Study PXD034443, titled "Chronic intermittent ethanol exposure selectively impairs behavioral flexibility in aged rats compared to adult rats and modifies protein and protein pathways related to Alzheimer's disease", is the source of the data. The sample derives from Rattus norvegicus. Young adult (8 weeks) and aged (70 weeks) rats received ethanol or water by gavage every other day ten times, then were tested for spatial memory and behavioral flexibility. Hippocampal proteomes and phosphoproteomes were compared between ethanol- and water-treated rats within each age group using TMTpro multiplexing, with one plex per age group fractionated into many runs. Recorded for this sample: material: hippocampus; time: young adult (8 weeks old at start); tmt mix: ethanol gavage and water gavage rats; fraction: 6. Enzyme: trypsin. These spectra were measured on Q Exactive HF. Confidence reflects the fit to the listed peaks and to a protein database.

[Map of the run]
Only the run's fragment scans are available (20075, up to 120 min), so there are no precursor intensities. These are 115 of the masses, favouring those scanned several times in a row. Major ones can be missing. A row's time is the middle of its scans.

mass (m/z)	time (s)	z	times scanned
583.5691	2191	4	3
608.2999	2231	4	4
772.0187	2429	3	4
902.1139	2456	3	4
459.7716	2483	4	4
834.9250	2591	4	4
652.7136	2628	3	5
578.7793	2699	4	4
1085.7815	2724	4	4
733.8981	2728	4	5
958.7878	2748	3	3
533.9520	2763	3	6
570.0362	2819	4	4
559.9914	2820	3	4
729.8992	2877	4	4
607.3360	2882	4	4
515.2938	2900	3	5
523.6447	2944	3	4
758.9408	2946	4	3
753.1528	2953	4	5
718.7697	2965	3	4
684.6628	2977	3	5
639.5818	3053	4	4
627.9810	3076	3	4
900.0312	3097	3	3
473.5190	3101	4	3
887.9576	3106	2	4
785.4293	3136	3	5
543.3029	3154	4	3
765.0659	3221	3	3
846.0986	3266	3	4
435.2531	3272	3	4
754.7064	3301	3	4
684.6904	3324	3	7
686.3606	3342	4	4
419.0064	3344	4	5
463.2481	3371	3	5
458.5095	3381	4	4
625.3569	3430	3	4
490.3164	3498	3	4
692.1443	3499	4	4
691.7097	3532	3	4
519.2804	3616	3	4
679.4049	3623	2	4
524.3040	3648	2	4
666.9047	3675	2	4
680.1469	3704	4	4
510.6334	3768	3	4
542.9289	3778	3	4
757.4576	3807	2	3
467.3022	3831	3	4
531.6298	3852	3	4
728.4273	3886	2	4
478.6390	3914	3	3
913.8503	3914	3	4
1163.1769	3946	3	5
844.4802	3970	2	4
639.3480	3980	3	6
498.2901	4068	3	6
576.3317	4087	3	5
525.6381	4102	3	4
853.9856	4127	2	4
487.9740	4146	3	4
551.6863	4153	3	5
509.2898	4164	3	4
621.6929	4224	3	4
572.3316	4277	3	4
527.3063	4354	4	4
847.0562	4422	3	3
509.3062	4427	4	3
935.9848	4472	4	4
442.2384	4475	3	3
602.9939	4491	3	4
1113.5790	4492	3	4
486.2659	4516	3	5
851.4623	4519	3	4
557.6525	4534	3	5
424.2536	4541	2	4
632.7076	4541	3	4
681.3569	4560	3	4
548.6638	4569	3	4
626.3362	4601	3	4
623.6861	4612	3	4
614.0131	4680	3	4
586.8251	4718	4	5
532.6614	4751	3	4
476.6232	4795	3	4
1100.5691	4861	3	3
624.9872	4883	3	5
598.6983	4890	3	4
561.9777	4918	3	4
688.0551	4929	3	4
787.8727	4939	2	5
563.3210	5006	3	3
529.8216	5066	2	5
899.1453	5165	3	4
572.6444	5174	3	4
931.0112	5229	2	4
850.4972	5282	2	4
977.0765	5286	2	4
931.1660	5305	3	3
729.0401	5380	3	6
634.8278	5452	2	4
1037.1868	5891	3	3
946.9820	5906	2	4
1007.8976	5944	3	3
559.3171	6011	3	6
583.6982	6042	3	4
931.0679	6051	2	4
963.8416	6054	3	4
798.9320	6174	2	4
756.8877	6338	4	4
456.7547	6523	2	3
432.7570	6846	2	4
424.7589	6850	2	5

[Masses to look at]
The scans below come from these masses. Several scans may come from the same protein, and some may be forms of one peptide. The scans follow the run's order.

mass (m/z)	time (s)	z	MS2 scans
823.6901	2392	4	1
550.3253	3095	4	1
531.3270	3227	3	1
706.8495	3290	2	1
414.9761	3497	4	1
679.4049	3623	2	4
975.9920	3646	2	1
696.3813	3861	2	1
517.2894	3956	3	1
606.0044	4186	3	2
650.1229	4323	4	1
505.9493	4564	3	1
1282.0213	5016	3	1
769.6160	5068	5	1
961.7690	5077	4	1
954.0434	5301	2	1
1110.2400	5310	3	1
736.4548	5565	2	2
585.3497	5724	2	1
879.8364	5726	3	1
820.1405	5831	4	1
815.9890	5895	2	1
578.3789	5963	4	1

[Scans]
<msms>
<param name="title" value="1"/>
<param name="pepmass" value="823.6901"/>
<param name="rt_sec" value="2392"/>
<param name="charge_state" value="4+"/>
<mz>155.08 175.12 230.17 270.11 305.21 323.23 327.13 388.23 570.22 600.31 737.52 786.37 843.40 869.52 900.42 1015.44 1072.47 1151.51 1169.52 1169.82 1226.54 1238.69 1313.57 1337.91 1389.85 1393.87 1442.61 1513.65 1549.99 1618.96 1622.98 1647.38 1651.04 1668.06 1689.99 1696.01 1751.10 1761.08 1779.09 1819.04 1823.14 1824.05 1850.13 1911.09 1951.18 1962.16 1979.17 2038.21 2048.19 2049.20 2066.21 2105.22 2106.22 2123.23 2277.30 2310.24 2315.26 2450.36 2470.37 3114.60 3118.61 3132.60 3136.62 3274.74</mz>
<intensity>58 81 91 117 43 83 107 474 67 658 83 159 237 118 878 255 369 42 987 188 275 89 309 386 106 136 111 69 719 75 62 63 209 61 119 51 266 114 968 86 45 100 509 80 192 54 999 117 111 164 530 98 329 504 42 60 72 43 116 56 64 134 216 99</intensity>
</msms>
Putative peptide: (tmtpro)-K(tmtpro)K(tmtpro)PAPDTQAESGPGDGGGEPDGGVR
Estimated probability: 99%
Not ruled out: none found
Source protein: La ribonucleoprotein 1, translational regulator (Larp1, A0A8I6GJC3)
Peak assignments:
- y1, 175.12
- y4, 388.23
- y6, 600.31
- y8, 786.37
- y9, 843.40
- y10, 900.42
- y11, 1015.44
- y12, 1072.47
- y13, 1169.52
- y14, 1226.54
- y15, 1313.57
- y16, 1442.61
- y17, 1513.65
- b1, 737.52
- b2, 1169.82
- b4, 1337.91
- b6, 1549.99
- b7, 1651.04
- b8, 1779.09
- b9, 1850.13
- b10, 1979.17
- b11, 2066.21
- b12, 2123.23
- b14, 2277.30
- y13-H2O, 1151.51
- b8-H2O, 1761.08
- b10-NH3, 1962.16
- b11-H2O, 2048.19
- b11-NH3, 2049.20
- b12-H2O, 2105.22
- a8, 1751.10
- a10, 1951.18
- a11, 2038.21
- int GP, 155.08
- int PGD, 270.11
- int GPGD, 327.13
- cleaved tag, 305.21

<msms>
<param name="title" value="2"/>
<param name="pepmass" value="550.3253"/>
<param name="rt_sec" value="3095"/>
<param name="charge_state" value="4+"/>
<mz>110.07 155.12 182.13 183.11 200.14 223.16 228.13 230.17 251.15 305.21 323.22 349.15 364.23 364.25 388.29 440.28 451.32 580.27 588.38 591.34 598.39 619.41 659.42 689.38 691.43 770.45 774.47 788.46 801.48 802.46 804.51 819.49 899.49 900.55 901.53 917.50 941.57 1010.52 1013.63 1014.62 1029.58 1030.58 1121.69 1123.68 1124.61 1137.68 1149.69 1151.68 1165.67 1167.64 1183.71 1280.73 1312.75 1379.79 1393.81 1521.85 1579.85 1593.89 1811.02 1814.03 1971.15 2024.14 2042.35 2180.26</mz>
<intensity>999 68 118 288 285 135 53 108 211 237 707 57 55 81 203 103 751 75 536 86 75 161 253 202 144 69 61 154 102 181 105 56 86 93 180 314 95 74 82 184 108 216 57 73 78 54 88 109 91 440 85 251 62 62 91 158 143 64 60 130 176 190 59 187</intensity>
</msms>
Putative peptide: (tmtpro)-QVSSLVLHIEEAHK(tmtpro)
Estimated probability: 99%
Not ruled out: none found
Source protein: Ras GTPase-activating protein 1 (Rasa1, P50904)
Peak assignments:
- y1, 451.32
- y2, 588.38
- y3, 659.42
- y4, 788.46
- y5, 917.50
- y6, 1030.58
- y7, 1167.64
- y8, 1280.73
- y9, 1379.79
- b5, 819.49
- y4-H2O, 770.45
- y5-H2O, 899.49
- b4-NH3, 689.38
- b5-H2O, 801.48
- b5-NH3, 802.46
- b6-H2O, 900.55
- b6-NH3, 901.53
- b7-H2O, 1013.63
- b7-NH3, 1014.62
- b8-NH3, 1151.68
- b10-NH3, 1393.81
- b11-H2O, 1521.85
- b12-NH3, 1593.89
- int LH-CO, 223.16
- int LH, 251.15
- int LHI, 364.23
- imm H, 110.07
- cleaved tag, 305.21

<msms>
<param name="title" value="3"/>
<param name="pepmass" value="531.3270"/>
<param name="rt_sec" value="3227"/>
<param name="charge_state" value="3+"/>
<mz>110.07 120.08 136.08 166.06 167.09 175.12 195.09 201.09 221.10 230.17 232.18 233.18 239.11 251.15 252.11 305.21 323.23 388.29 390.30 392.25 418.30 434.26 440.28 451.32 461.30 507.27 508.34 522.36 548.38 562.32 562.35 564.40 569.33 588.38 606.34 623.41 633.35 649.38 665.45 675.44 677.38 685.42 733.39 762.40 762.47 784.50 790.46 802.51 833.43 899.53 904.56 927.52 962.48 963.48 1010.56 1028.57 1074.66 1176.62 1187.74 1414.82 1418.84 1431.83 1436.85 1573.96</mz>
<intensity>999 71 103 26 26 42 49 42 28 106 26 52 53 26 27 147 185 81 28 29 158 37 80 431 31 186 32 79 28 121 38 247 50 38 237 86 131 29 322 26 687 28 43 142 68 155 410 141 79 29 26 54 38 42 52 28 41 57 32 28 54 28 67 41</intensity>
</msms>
Putative peptide: (tmtpro)-SDVAIHTLK(tmtpro)
Estimated probability: 99%
Not ruled out: none found
Source protein: T-cell immunomodulatory protein (Itfg1, Q8R4E1)
Peak assignments:
- y1, 451.32
- y2, 564.40
- y3, 665.45
- y4, 802.51
- b1, 392.25
- b2, 507.27
- b3, 606.34
- b4, 677.38
- b5, 790.46
- b6, 927.52
- b7, 1028.57
- y4-H2O, 784.50
- b7-H2O, 1010.56
- a4, 649.38
- a5, 762.47
- a6, 899.53
- int HT-H2O, 221.10
- int HT, 239.11
- int IH, 251.15
- imm H, 110.07
- cleaved tag, 305.21

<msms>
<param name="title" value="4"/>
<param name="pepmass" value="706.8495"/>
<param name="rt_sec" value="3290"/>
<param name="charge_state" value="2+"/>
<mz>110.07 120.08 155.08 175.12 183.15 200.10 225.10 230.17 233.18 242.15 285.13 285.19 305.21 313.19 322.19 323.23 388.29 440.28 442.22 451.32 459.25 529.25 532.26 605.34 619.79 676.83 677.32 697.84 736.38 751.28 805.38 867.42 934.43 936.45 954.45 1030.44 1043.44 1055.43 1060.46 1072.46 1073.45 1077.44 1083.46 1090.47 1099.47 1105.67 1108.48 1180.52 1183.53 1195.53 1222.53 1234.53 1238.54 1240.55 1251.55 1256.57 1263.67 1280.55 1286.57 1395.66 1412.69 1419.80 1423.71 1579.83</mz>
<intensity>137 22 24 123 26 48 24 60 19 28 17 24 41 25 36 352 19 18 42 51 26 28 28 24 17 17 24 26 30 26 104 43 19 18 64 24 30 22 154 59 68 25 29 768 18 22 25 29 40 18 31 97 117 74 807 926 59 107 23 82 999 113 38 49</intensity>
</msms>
Putative peptide: (tmtpro)-SSEQMSHFR
Estimated probability: 90%
Not ruled out: none found
Source protein: Carbonic anhydrase 2 (Ca2, P27139)
Peak assignments:
- y1, 175.12
- y2, 322.19
- y3, 459.25
- y5, 677.32
- y6, 805.38
- b4, 736.38
- b5, 867.42
- b6, 954.45
- b8^2, 619.79
- y3-NH3, 442.22
- y4-NH3, 529.25
- precursor-H2O^2, 697.84
- precursor, 1412.69
- imm H, 110.07
- imm F, 120.08
- cleaved tag, 305.21

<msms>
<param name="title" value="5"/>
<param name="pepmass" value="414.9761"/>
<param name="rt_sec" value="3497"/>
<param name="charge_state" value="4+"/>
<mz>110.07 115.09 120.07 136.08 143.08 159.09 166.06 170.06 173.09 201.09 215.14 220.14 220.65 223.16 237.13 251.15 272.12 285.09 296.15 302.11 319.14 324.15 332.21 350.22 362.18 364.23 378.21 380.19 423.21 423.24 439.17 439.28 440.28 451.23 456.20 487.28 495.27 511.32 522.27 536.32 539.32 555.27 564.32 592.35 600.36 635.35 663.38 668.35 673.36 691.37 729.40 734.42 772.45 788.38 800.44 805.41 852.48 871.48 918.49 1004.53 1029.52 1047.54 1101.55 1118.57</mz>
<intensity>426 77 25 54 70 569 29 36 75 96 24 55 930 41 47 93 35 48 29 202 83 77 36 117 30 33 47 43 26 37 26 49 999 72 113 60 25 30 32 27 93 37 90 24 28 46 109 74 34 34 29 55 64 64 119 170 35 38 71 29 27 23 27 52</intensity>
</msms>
Putative peptide: (tmtpro)-YAAELHLVHWN
Estimated probability: 99%
Not ruled out: none found
Source protein: Carbonic anhydrase 2 (Ca2, P27139) (or a close relative)
Peak assignments:
- y2, 319.14
- y3, 456.20
- y4, 555.27
- y5, 668.35
- y6, 805.41
- y7, 918.49
- y8, 1047.54
- y9, 1118.57
- b2, 539.32
- b5, 852.48
- b6^2, 495.27
- y2-NH3, 302.11
- y3-NH3, 439.17
- y6-NH3, 788.38
- y8-H2O, 1029.52
- y9-NH3, 1101.55
- b3-H2O, 592.35
- a1, 440.28
- a2, 511.32
- int AA-CO, 115.09
- int AA, 143.08
- int AE-CO, 173.09
- int AE, 201.09
- int LH-CO, 223.16
- int VH, 237.13
- int LH, 251.15
- int AAE, 272.12
- int HW-CO, 296.15
- int HW, 324.15
- int HLV, 350.22
- int ELH-H2O, 362.18
- int LHL, 364.23
- int ELH, 380.19
- int VHW, 423.21
- int AELH, 451.23
- int HLVH, 487.28
- imm H, 110.07
- imm Y, 136.08
- imm W, 159.09

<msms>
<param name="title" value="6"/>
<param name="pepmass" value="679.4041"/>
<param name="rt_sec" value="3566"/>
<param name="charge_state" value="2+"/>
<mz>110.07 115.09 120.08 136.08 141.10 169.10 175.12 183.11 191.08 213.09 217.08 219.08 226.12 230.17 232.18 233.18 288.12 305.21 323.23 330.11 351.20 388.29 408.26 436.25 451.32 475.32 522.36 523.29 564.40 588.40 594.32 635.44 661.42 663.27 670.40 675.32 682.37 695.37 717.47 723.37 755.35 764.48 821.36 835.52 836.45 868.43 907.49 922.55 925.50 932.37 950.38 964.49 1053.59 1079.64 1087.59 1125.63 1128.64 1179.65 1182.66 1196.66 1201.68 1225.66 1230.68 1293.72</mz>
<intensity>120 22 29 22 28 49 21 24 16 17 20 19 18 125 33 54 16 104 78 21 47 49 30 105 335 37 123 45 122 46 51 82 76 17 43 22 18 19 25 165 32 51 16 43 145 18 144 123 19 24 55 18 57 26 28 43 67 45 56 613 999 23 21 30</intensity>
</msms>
Putative peptide: (tmtpro)-MSAELAK(tmtpro)
Estimated probability: 99%
Not ruled out: none found
Source protein: La ribonucleoprotein 1, translational regulator (Larp1, A0A8I6GJC3)
Peak assignments:
- y1, 451.32
- y2, 522.36
- y3, 635.44
- y4, 764.48
- y5, 835.52
- y6, 922.55
- b1, 436.25
- b2, 523.29
- b3, 594.32
- b4, 723.37
- b5, 836.45
- b6, 907.49
- a1, 408.26
- a4, 695.37
- precursor-H2O^2, 670.40
- int SAE, 288.12
- cleaved tag, 305.21

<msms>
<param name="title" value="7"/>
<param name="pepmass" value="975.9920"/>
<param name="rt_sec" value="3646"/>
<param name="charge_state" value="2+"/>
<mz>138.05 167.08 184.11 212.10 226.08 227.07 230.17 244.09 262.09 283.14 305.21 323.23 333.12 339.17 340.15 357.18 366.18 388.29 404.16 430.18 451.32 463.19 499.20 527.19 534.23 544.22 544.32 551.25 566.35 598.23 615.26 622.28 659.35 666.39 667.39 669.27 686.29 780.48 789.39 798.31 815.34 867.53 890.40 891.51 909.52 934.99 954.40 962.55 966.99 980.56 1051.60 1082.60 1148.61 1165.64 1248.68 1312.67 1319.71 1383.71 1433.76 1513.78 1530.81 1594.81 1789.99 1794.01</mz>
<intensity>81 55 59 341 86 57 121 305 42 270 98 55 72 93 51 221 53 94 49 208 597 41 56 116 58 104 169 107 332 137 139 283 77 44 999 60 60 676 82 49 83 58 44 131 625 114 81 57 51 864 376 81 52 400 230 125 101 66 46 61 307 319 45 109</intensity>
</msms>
Putative peptide: QDLPNAM(ox)NAAEITDK(tmtpro)
Estimated probability: 99%
Not ruled out: none found
Source protein: ADP-ribosylation factor 1 (Arf1, P84079) (or a close relative)
Peak assignments:
- y1, 451.32
- y2, 566.35
- y3, 667.39
- y4, 780.48
- y5, 909.52
- y6, 980.56
- y7, 1051.60
- y8, 1165.64
- y9, 1312.67
- y10, 1383.71
- y12, 1594.81
- b2, 244.09
- b3, 357.18
- y5-H2O, 891.51
- y6-H2O, 962.55
- y8-NH3, 1148.61
- y9-CH4SO, 1248.68
- y10-CH4SO, 1319.71
- y11-CH4SO, 1433.76
- y12-CH4SO, 1530.81
- y12-NH3^2, 789.39
- b2-H2O, 226.08
- b2-NH3, 227.07
- b3-H2O, 339.17
- b3-NH3, 340.15
- b5-NH3, 551.25
- b6-NH3, 622.28
- b9-NH3, 954.40
- precursor-H2O^2, 966.99
- int PN-CO, 184.11
- int PN, 212.10
- int M(ox)N, 262.09
- int PNA, 283.14
- int NAM(ox), 333.12
- int AM(ox)NA, 404.16
- int PNAM(ox), 430.18
- int PNAM(ox)N, 544.22
- int PNAM(ox)NA, 615.26
- cleaved tag, 305.21

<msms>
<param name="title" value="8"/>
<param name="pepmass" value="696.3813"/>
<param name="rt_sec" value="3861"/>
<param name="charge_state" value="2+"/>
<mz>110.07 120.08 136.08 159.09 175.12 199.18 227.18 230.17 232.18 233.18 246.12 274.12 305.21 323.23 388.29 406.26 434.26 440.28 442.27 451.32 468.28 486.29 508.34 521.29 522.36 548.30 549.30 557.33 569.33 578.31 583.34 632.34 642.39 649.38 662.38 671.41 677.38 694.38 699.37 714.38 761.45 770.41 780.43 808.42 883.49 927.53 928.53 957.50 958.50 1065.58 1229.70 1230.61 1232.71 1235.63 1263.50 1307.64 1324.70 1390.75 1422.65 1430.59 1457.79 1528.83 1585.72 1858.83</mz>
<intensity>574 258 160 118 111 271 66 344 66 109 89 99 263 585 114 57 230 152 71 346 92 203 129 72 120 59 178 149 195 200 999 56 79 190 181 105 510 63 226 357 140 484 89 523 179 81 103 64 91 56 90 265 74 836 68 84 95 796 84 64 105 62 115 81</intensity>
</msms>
Putative peptide: unknown

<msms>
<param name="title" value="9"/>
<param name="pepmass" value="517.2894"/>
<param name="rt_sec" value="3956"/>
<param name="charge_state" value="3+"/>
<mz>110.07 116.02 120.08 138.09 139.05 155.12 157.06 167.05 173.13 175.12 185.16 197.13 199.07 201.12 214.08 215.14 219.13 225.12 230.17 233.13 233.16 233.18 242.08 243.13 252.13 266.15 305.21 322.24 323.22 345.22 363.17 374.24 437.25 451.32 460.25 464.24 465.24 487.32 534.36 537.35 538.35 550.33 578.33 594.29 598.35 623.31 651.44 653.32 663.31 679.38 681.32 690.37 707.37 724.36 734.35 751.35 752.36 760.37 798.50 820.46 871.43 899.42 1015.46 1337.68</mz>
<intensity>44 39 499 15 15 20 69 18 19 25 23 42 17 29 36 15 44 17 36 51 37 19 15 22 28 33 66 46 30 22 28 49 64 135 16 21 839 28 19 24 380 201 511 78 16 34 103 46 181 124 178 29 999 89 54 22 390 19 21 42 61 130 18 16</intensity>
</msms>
Putative peptide: (tmtpro)-C(cam)ESAFLSK(tmtpro)
Estimated probability: 99%
Not ruled out: none found
Source protein: Large ribosomal subunit protein eL24 (Rpl24, P83732)
Peak assignments:
- y1, 451.32
- y2, 538.35
- y3, 651.44
- y4, 798.50
- b1, 465.24
- b2, 594.29
- b3, 681.32
- b4, 752.36
- b5, 899.42
- b3-H2O, 663.31
- b4-H2O, 734.35
- a1, 437.25
- a3, 653.32
- a4, 724.36
- a5, 871.43
- int LS-CO, 173.13
- int LS, 201.12
- imm F, 120.08
- cleaved tag, 305.21

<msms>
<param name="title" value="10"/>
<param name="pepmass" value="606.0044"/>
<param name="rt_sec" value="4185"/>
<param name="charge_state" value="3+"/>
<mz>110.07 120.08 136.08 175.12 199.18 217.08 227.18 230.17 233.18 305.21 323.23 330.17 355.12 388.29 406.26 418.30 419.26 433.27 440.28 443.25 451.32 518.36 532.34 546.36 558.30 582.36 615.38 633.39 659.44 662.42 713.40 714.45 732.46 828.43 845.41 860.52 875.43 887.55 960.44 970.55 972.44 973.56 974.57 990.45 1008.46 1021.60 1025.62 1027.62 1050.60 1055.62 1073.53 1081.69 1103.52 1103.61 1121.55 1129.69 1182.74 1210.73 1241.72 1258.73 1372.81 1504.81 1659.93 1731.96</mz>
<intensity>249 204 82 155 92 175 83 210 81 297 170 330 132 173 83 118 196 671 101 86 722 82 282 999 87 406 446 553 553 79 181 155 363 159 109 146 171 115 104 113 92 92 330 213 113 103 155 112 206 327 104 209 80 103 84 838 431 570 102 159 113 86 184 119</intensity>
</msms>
Putative peptide: (tmtpro)-NLTVQQDMMK(tmtpro)
Estimated probability: 99%
Not ruled out: none found
Source protein: Hydroxyacylglutathione hydrolase, mitochondrial (Hagh, A6HCX7)
Peak assignments:
- y1, 451.32
- y2, 582.36
- y3, 713.40
- y4, 828.43
- b1, 419.26
- b2, 532.34
- b3, 633.39
- b4, 732.46
- b5, 860.52
- b7, 1103.61
- b3-H2O, 615.38
- b4-H2O, 714.45
- cleaved tag, 305.21

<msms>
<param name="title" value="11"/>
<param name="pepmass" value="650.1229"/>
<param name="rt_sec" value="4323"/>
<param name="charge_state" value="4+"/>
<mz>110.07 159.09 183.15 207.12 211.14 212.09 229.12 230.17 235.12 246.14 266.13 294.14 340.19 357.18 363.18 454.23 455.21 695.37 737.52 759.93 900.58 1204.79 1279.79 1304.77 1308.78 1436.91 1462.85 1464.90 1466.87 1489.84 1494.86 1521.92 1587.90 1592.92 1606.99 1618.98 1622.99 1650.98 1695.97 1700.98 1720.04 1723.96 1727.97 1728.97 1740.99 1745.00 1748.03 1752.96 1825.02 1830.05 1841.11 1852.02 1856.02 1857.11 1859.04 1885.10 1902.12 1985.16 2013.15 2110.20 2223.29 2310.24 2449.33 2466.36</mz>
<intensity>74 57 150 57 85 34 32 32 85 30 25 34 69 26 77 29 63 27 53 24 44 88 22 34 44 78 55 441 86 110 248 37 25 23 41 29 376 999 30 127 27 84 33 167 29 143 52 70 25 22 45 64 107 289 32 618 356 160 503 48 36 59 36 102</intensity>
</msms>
Putative peptide: no reliable match

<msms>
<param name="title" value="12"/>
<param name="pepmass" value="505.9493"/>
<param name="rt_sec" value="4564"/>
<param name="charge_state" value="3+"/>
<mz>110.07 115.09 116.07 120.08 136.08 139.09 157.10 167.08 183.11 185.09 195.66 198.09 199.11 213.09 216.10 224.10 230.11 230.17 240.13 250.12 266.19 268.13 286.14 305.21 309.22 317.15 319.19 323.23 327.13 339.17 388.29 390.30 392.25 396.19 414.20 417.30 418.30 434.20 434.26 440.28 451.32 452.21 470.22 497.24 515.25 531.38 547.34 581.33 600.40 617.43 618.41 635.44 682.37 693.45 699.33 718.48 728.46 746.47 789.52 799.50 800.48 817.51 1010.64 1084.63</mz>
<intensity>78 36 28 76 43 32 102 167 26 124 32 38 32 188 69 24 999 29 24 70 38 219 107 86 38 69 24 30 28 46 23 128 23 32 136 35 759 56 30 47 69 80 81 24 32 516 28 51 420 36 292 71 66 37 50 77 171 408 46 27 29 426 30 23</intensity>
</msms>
Putative peptide: (tmtpro)-ILSQAPSTPSPN
Estimated probability: 99%
Not ruled out: none found
Source protein: Cadherin-2 (Cdh2, Q9Z1Y3)
Peak assignments:
- y2, 230.11
- y3, 317.15
- y4, 414.20
- y5, 515.25
- y7, 699.33
- b1, 418.30
- b2, 531.38
- b3, 618.41
- b4, 746.47
- b5, 817.51
- y2-NH3, 213.09
- y4-H2O, 396.19
- y5-H2O, 497.24
- b3-H2O, 600.40
- b4-H2O, 728.46
- b5-H2O, 799.50
- b5-NH3, 800.48
- b8-H2O, 1084.63
- a1, 390.30
- a4, 718.48
- a5, 789.52
- int PS-CO, 157.10
- int PS-H2O, 167.08
- int PS, 185.09
- int SQ-H2O, 198.09
- int TP, 199.11
- int SQ, 216.10
- int PST-H2O, 268.13
- int PST, 286.14
- int PSTPS, 470.22
- cleaved tag, 305.21

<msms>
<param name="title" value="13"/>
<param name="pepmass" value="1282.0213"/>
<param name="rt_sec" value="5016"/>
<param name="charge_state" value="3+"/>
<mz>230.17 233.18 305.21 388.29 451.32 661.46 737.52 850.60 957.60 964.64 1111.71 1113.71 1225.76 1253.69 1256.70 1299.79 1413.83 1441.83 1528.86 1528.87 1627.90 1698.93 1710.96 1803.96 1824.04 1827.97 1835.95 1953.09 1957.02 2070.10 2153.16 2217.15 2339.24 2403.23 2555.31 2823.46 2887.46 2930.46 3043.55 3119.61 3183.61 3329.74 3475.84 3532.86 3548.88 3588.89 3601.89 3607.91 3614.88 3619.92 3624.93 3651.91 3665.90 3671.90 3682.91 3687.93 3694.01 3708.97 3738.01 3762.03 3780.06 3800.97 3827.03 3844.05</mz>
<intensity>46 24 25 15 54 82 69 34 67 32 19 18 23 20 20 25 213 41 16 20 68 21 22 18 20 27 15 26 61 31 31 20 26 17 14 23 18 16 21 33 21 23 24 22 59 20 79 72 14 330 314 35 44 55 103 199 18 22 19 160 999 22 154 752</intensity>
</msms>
Putative peptide: (tmtpro)-K(tmtpro)LNFNSEGEAEELM(ox)VDNWRPAQPLK(tmtpro)
Estimated probability: 99%
Not ruled out: none found
Source protein: Carbonic anhydrase 2 (Ca2, P27139)
Peak assignments:
- y1, 451.32
- y3, 661.46
- y6, 957.60
- y7, 1113.71
- y8, 1299.79
- y9, 1413.83
- y10, 1528.86
- y18, 2403.23
- b1, 737.52
- b2, 850.60
- b3, 964.64
- b4, 1111.71
- b5, 1225.76
- b7, 1441.83
- b9, 1627.90
- b10, 1698.93
- b11, 1827.97
- b12, 1957.02
- b13, 2070.10
- b14, 2217.15
- b19, 2887.46
- b22, 3183.61
- y12-CH4SO, 1710.96
- y13-CH4SO, 1824.04
- y14-CH4SO, 1953.09
- y16-CH4SO, 2153.16
- y18-CH4SO, 2339.24
- y20-CH4SO, 2555.31
- y23-CH4SO, 2930.46
- y24-CH4SO, 3043.55
- b19-CH4SO, 2823.46
- b22-CH4SO, 3119.61
- b24-CH4SO, 3329.74
- precursor, 3844.05
- cleaved tag, 305.21

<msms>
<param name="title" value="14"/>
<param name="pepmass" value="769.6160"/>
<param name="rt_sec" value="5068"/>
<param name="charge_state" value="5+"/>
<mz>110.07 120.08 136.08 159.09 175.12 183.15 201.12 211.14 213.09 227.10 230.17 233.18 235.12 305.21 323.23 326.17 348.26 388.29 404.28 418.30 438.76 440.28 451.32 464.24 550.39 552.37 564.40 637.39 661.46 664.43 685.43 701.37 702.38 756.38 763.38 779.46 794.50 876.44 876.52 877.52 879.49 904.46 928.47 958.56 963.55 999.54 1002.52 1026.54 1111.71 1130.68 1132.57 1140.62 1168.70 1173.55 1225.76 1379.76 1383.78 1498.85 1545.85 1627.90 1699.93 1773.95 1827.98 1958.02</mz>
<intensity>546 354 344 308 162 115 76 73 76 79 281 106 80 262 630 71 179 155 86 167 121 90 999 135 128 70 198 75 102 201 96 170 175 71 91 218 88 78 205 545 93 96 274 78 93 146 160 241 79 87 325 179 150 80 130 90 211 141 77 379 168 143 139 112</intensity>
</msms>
The same neutral mass as scan 13, in a different charge state. Recurring here: that scan's b4, b5, b9, b11, y1 and y3.
Putative peptide: (tmtpro)-K(tmtpro)LNFNSEGEAEELM(ox)VDNWRPAQPLK(tmtpro)
Estimated probability: 85%
Not ruled out: none found
Source protein: Carbonic anhydrase 2 (Ca2, P27139)
Peak assignments:
- y1, 451.32
- y2, 564.40
- y3, 661.46
- b4, 1111.71
- b5, 1225.76
- b8, 1498.85
- b9, 1627.90
- b11, 1827.98
- imm F, 120.08
- imm W, 159.09
- cleaved tag, 305.21

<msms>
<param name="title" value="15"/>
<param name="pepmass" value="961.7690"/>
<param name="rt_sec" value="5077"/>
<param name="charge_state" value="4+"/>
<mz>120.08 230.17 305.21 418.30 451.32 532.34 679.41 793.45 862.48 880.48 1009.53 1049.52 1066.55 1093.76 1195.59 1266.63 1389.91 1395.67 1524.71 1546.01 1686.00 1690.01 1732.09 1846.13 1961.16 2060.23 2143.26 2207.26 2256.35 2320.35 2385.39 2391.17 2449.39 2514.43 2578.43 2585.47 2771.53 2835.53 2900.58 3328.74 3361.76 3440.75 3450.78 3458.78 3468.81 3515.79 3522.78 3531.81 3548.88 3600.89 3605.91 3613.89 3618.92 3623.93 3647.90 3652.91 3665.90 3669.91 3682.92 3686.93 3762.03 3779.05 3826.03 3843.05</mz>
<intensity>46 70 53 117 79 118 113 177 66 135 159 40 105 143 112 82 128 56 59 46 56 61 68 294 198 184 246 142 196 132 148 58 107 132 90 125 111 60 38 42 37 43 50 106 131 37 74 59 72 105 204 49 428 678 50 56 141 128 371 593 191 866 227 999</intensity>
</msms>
Putative peptide: (tmtpro)-K(tmtpro)LNFNSEGEAEELM(ox)VDNWRPAQPLK(tmtpro)
Estimated probability: 55%
Not ruled out: none found
Source protein: Carbonic anhydrase 2 (Ca2, P27139), if the peptide is right
Peak assignments:
- y1, 451.32
- y19^2, 1266.63
- imm F, 120.08
- cleaved tag, 305.21

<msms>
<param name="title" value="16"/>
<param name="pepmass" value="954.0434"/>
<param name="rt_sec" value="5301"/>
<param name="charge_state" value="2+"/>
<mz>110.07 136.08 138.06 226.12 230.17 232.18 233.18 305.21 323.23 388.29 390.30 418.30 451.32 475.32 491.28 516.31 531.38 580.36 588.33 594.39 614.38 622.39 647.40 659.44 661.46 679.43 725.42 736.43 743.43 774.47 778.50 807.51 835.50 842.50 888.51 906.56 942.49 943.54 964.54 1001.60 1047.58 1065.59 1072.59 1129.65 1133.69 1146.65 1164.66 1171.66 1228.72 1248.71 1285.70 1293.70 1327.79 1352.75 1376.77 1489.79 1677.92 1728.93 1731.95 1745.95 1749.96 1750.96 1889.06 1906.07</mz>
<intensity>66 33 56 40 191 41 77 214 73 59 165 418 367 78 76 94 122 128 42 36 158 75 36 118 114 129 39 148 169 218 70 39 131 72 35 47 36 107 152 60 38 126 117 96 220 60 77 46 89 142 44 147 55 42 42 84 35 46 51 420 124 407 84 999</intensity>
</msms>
Putative peptide: (tmtpro)-IGFNVETVEYK(tmtpro)
Estimated probability: 99%
Not ruled out: none found
Source protein: ADP-ribosylation factor 1 (Arf1, P84079) (or a close relative)
Peak assignments:
- y1, 451.32
- y2, 614.38
- y3, 743.43
- y4, 842.50
- y5, 943.54
- y6, 1072.59
- y7, 1171.66
- y8, 1285.70
- y10, 1489.79
- b1, 418.30
- b2, 475.32
- b3, 622.39
- b4, 736.43
- b5, 835.50
- b6, 964.54
- b7, 1065.59
- b8, 1164.66
- b9, 1293.70
- y3-H2O, 725.42
- b7-H2O, 1047.58
- b8-H2O, 1146.65
- a1, 390.30
- a3, 594.39
- a5, 807.51
- imm Y, 136.08
- cleaved tag, 305.21

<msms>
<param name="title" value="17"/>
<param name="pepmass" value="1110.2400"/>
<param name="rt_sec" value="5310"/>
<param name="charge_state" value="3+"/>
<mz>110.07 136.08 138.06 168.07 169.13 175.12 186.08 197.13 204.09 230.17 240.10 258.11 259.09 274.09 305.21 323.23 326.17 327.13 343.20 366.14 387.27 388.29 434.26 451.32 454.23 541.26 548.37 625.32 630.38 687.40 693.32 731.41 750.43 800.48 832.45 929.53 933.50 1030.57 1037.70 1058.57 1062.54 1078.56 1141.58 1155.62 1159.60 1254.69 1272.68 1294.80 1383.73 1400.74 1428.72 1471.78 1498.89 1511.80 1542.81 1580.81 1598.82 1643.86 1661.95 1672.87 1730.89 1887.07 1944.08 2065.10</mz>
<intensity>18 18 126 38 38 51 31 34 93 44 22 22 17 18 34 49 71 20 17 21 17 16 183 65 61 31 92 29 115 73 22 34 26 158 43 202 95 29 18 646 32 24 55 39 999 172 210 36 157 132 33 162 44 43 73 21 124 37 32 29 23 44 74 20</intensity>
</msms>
Putative peptide: (tmtpro)-EPVGLEEPVEQSSTAAQLPETTSQELVR
Estimated probability: 99%
Not ruled out: none found
Source protein: Scaffold attachment factor B1 (Safb, O88453)
Peak assignments:
- y1, 175.12
- y3, 387.27
- y6, 731.41
- y7, 832.45
- y8, 933.50
- y9, 1062.54
- y10, 1159.60
- y11, 1272.68
- y12, 1400.74
- y13, 1471.78
- y14, 1542.81
- y15, 1643.86
- y16, 1730.89
- b1, 434.26
- b3, 630.38
- b4, 687.40
- b5, 800.48
- b6, 929.53
- b7, 1058.57
- b8, 1155.62
- b9, 1254.69
- b10, 1383.73
- b11, 1511.80
- b12, 1598.82
- y10-H2O, 1141.58
- b12-H2O, 1580.81
- a7, 1030.57
- int PV-CO, 169.13
- int PV, 197.13
- int EQ-H2O, 240.10
- int EQ, 258.11
- int EE, 259.09
- int EPV, 326.17
- int PVEQ, 454.23
- int PVEQS, 541.26
- int PVGLEE, 625.32
- cleaved tag, 305.21

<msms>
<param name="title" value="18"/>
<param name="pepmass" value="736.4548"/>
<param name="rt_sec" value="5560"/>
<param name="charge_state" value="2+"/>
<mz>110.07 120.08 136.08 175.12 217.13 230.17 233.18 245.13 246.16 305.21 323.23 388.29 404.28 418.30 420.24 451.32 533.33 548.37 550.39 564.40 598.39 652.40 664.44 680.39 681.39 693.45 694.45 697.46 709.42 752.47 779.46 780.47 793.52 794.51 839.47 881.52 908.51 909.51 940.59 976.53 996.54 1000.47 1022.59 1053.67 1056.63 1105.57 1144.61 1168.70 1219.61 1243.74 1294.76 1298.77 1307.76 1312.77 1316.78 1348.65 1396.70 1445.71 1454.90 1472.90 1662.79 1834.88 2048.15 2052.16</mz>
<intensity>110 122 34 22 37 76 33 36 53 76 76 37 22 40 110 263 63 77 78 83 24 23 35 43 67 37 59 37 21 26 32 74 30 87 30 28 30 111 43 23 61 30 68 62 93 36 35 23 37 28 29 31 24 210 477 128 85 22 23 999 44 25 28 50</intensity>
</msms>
Putative peptide: (tmtpro)-DLFVELK(tmtpro)
Estimated probability: 98%
Not ruled out: none found
Source protein: Glypican 4 (Gpc4, Q642B0)
Peak assignments:
- y1, 451.32
- y2, 564.40
- y3, 693.45
- b1, 420.24
- b2, 533.33
- b3, 680.39
- b4, 779.46
- b5, 908.51
- a3, 652.40
- imm F, 120.08
- cleaved tag, 305.21

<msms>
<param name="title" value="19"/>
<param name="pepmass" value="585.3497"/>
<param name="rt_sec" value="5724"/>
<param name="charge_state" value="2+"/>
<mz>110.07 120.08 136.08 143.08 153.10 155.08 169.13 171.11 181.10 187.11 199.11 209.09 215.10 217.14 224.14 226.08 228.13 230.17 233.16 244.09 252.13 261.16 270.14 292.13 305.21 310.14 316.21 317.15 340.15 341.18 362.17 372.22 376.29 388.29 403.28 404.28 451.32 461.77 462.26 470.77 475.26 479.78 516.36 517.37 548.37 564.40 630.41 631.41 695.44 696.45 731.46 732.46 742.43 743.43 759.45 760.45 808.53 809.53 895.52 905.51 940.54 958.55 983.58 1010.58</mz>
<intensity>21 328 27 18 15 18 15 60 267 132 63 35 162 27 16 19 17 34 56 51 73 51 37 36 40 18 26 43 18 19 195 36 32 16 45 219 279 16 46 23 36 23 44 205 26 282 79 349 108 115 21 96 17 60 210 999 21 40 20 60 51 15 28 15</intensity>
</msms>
Putative peptide: DVFLMLK(tmtpro)
Estimated probability: 95%
Not ruled out: none found
Source protein: Kinesin-like protein KIF2A (Kif2a, Q9WV63)
Peak assignments:
- y1, 451.32
- y2, 564.40
- y3, 695.44
- y4, 808.53
- b2, 215.10
- b3, 362.17
- b4, 475.26
- a2, 187.11
- imm F, 120.08
- cleaved tag, 305.21

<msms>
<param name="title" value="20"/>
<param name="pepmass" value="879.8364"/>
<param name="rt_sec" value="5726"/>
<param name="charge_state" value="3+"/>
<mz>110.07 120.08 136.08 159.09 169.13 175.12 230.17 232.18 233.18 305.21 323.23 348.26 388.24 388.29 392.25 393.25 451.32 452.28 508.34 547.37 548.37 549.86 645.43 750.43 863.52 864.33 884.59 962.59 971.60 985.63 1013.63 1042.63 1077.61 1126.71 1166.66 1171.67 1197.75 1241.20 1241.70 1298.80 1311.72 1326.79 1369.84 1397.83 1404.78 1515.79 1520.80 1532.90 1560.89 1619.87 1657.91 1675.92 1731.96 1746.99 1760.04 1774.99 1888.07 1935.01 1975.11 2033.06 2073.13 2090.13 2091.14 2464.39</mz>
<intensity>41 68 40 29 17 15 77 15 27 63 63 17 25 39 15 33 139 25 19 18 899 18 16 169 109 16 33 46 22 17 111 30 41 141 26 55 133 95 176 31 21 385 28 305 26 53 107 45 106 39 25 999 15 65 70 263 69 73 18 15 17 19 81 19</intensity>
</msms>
Putative peptide: (tmtpro)-FK(tmtpro)EIAEAYDVLSDPK(tmtpro)
Estimated probability: 99%
Not ruled out: none found
Source protein: DnaJ heat shock protein family (Hsp40) member B5 (Dnajb5, A0A0G2K9H9)
Peak assignments:
- y1, 451.32
- y2, 548.37
- y4, 750.43
- y5, 863.52
- y6, 962.59
- y7, 1077.61
- y9, 1311.72
- b1, 452.28
- b2, 884.59
- b3, 1013.63
- b4, 1126.71
- b5, 1197.75
- b6, 1326.79
- b7, 1397.83
- b8, 1560.89
- b9, 1675.92
- b10, 1774.99
- b11, 1888.07
- b12, 1975.11
- b13, 2090.13
- b9-H2O, 1657.91
- a3, 985.63
- a6, 1298.80
- a7, 1369.84
- a8, 1532.90
- a10, 1746.99
- imm F, 120.08
- imm Y, 136.08
- cleaved tag, 305.21

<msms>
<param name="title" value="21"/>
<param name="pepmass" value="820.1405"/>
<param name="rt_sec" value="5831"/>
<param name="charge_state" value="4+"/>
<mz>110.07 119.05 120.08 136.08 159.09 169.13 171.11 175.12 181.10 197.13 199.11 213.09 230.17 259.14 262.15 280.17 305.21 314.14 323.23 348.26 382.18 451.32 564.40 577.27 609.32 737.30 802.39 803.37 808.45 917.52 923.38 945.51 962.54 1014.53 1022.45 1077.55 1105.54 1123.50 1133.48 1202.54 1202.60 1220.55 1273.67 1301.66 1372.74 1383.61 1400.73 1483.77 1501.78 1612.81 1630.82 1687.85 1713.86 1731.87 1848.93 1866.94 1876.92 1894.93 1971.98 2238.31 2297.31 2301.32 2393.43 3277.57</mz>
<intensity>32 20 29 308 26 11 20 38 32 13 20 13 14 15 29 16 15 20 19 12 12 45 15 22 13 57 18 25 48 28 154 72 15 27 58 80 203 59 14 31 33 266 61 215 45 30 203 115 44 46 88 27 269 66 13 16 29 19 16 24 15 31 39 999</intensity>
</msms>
Putative peptide: (tmtpro)-FLQDHC(cam)PVVTETYYPTVWC(cam)WESR
Estimated probability: 99%
Not ruled out: none found
Source protein: Phospholipase ABHD3 (Abhd3, D4A3D4)
Peak assignments:
- y1, 175.12
- y2, 262.15
- y4, 577.27
- y5, 737.30
- y6, 923.38
- y7, 1022.45
- y8, 1123.50
- y9, 1220.55
- y10, 1383.61
- b4, 808.45
- b5, 945.51
- b6, 1105.54
- b7, 1202.60
- b8, 1301.66
- b9, 1400.73
- b10, 1501.78
- b11, 1630.82
- b12, 1731.87
- b13, 1894.93
- y9-H2O, 1202.54
- b10-H2O, 1483.77
- b11-H2O, 1612.81
- b12-H2O, 1713.86
- b13-H2O, 1876.92
- a5, 917.52
- a6, 1077.55
- a8, 1273.67
- a9, 1372.74
- a13, 1866.94
- int PV-CO, 169.13
- int PT-CO, 171.11
- int PT-H2O, 181.10
- int PV, 197.13
- int PT, 199.11
- imm H, 110.07
- imm F, 120.08
- imm Y, 136.08
- imm W, 159.09
- cleaved tag, 305.21

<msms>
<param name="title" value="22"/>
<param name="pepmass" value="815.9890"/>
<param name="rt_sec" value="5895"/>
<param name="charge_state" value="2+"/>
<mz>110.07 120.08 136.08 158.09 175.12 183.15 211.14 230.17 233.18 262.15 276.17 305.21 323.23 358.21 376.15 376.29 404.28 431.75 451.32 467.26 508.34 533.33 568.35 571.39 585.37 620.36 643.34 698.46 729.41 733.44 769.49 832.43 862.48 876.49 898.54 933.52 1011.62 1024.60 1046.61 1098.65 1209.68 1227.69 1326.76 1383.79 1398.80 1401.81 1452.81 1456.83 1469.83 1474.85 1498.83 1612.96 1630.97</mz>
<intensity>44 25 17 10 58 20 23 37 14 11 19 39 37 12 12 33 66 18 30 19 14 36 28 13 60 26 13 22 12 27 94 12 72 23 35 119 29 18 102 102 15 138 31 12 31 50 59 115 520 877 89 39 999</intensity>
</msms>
Putative peptide: (tmtpro)-VESLEALPILSR
Estimated probability: 99%
Not ruled out: none found
Source protein: Calmodulin-regulated spectrin-associated protein 1 (Camsap1, D3Z8E6)
Peak assignments:
- y1, 175.12
- y2, 262.15
- y5, 585.37
- y6, 698.46
- y7, 769.49
- y8, 898.54
- y9, 1011.62
- y10, 1098.65
- y11, 1227.69
- b1, 404.28
- b2, 533.33
- b3, 620.36
- b4, 733.44
- b5, 862.48
- b6, 933.52
- b7, 1046.61
- y1-NH3, 158.09
- y3-NH3, 358.21
- y5-NH3, 568.35
- y11-H2O, 1209.68
- a1, 376.29
- precursor, 1630.97
- cleaved tag, 305.21

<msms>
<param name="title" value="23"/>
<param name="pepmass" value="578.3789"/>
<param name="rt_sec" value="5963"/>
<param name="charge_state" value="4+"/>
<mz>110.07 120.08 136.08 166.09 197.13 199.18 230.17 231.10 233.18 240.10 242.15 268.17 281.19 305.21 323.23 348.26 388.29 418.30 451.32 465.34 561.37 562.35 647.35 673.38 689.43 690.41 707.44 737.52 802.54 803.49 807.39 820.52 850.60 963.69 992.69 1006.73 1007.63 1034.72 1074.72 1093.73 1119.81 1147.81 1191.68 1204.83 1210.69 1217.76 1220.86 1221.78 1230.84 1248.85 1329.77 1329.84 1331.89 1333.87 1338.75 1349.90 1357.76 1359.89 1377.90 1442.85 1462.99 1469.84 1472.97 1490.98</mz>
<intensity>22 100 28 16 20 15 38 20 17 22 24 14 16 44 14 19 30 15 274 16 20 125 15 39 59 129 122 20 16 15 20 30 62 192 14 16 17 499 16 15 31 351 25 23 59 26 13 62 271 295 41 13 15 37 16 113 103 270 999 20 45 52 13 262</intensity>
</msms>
Putative peptide: (tmtpro)-K(tmtpro)LLAITELLQQK(tmtpro)
Estimated probability: 99%
Not ruled out: none found
Source protein: Ras GTPase-activating protein 1 (Rasa1, P50904)
Peak assignments:
- y1, 451.32
- y3, 707.44
- y4, 820.52
- b1, 737.52
- b2, 850.60
- b3, 963.69
- b4, 1034.72
- b5, 1147.81
- b6, 1248.85
- b7, 1377.90
- b8, 1490.98
- b9^2, 802.54
- y2-H2O, 561.37
- y2-NH3, 562.35
- y3-H2O, 689.43
- y3-NH3, 690.41
- y4-NH3, 803.49
- b6-H2O, 1230.84
- b7-H2O, 1359.89
- b8-H2O, 1472.97
- a4, 1006.73
- a5, 1119.81
- a6, 1220.86
- a7, 1349.90
- a8, 1462.99
- int TE, 231.10
- int LQ, 242.15
- cleaved tag, 305.21

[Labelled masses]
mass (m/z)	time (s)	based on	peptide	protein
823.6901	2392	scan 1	(tmtpro)-K(tmtpro)K(tmtpro)PAPDTQAESGPGDGGGEPDGGVR	Larp1
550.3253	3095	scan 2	(tmtpro)-QVSSLVLHIEEAHK(tmtpro)	Rasa1
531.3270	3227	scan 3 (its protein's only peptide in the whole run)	(tmtpro)-SDVAIHTLK(tmtpro)	Itfg1 (rests on one peptide)
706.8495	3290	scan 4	(tmtpro)-SSEQMSHFR	Ca2
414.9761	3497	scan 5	(tmtpro)-YAAELHLVHWN	Ca2 (or a close relative)
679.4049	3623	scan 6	(tmtpro)-MSAELAK(tmtpro)	Larp1
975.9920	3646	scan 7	QDLPNAM(ox)NAAEITDK(tmtpro)	Arf1 (or a close relative)
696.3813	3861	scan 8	unlabelled	-
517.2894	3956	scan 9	(tmtpro)-C(cam)ESAFLSK(tmtpro)	Rpl24
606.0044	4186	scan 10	(tmtpro)-NLTVQQDMMK(tmtpro)	Hagh
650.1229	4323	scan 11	unlabelled	-
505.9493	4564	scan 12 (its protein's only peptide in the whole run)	(tmtpro)-ILSQAPSTPSPN	Cdh2 (rests on one peptide)
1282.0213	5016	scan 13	(tmtpro)-K(tmtpro)LNFNSEGEAEELM(ox)VDNWRPAQPLK(tmtpro)	Ca2
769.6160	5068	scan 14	(tmtpro)-K(tmtpro)LNFNSEGEAEELM(ox)VDNWRPAQPLK(tmtpro)	Ca2
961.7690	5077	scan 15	(tmtpro)-K(tmtpro)LNFNSEGEAEELM(ox)VDNWRPAQPLK(tmtpro) (uncertain)	Ca2, if the peptide is right
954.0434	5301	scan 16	(tmtpro)-IGFNVETVEYK(tmtpro)	Arf1 (or a close relative)
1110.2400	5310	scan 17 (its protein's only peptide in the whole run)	(tmtpro)-EPVGLEEPVEQSSTAAQLPETTSQELVR	Safb (rests on one peptide)
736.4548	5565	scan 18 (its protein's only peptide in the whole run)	(tmtpro)-DLFVELK(tmtpro)	Gpc4 (rests on one peptide)
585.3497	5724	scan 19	DVFLMLK(tmtpro)	Kif2a
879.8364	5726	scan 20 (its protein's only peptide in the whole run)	(tmtpro)-FK(tmtpro)EIAEAYDVLSDPK(tmtpro)	Dnajb5 (rests on one peptide)
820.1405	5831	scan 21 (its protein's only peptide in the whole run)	(tmtpro)-FLQDHC(cam)PVVTETYYPTVWC(cam)WESR	Abhd3 (rests on one peptide)
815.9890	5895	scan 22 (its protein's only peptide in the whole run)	(tmtpro)-VESLEALPILSR	Camsap1 (rests on one peptide)
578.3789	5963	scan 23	(tmtpro)-K(tmtpro)LLAITELLQQK(tmtpro)	Rasa1

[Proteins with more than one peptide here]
- Scans 1 and 6: 2 peptides of La ribonucleoprotein 1, translational regulator (Larp1, A0A8I6GJC3). These scans cover residues 157-181 and 780-786 of its 1204 residues.
- Scans 2 and 23: 2 peptides of Ras GTPase-activating protein 1 (Rasa1, P50904). These scans cover residues 583-596 and 1016-1027 of its 1038 residues.
- Scans 4, 5, 13 and 14: 3 peptides of Carbonic anhydrase 2 (Ca2, P27139). These scans cover residues 114-124 and 218-251 of its 260 residues. 1 of the peptides could also come from a close relative. Scan 15 may belong here too.
- Scans 7 and 16: 2 peptides of ADP-ribosylation factor 1 (Arf1, P84079). These scans cover residues 49-59 and 128-142 of its 181 residues. Each could also come from a close relative.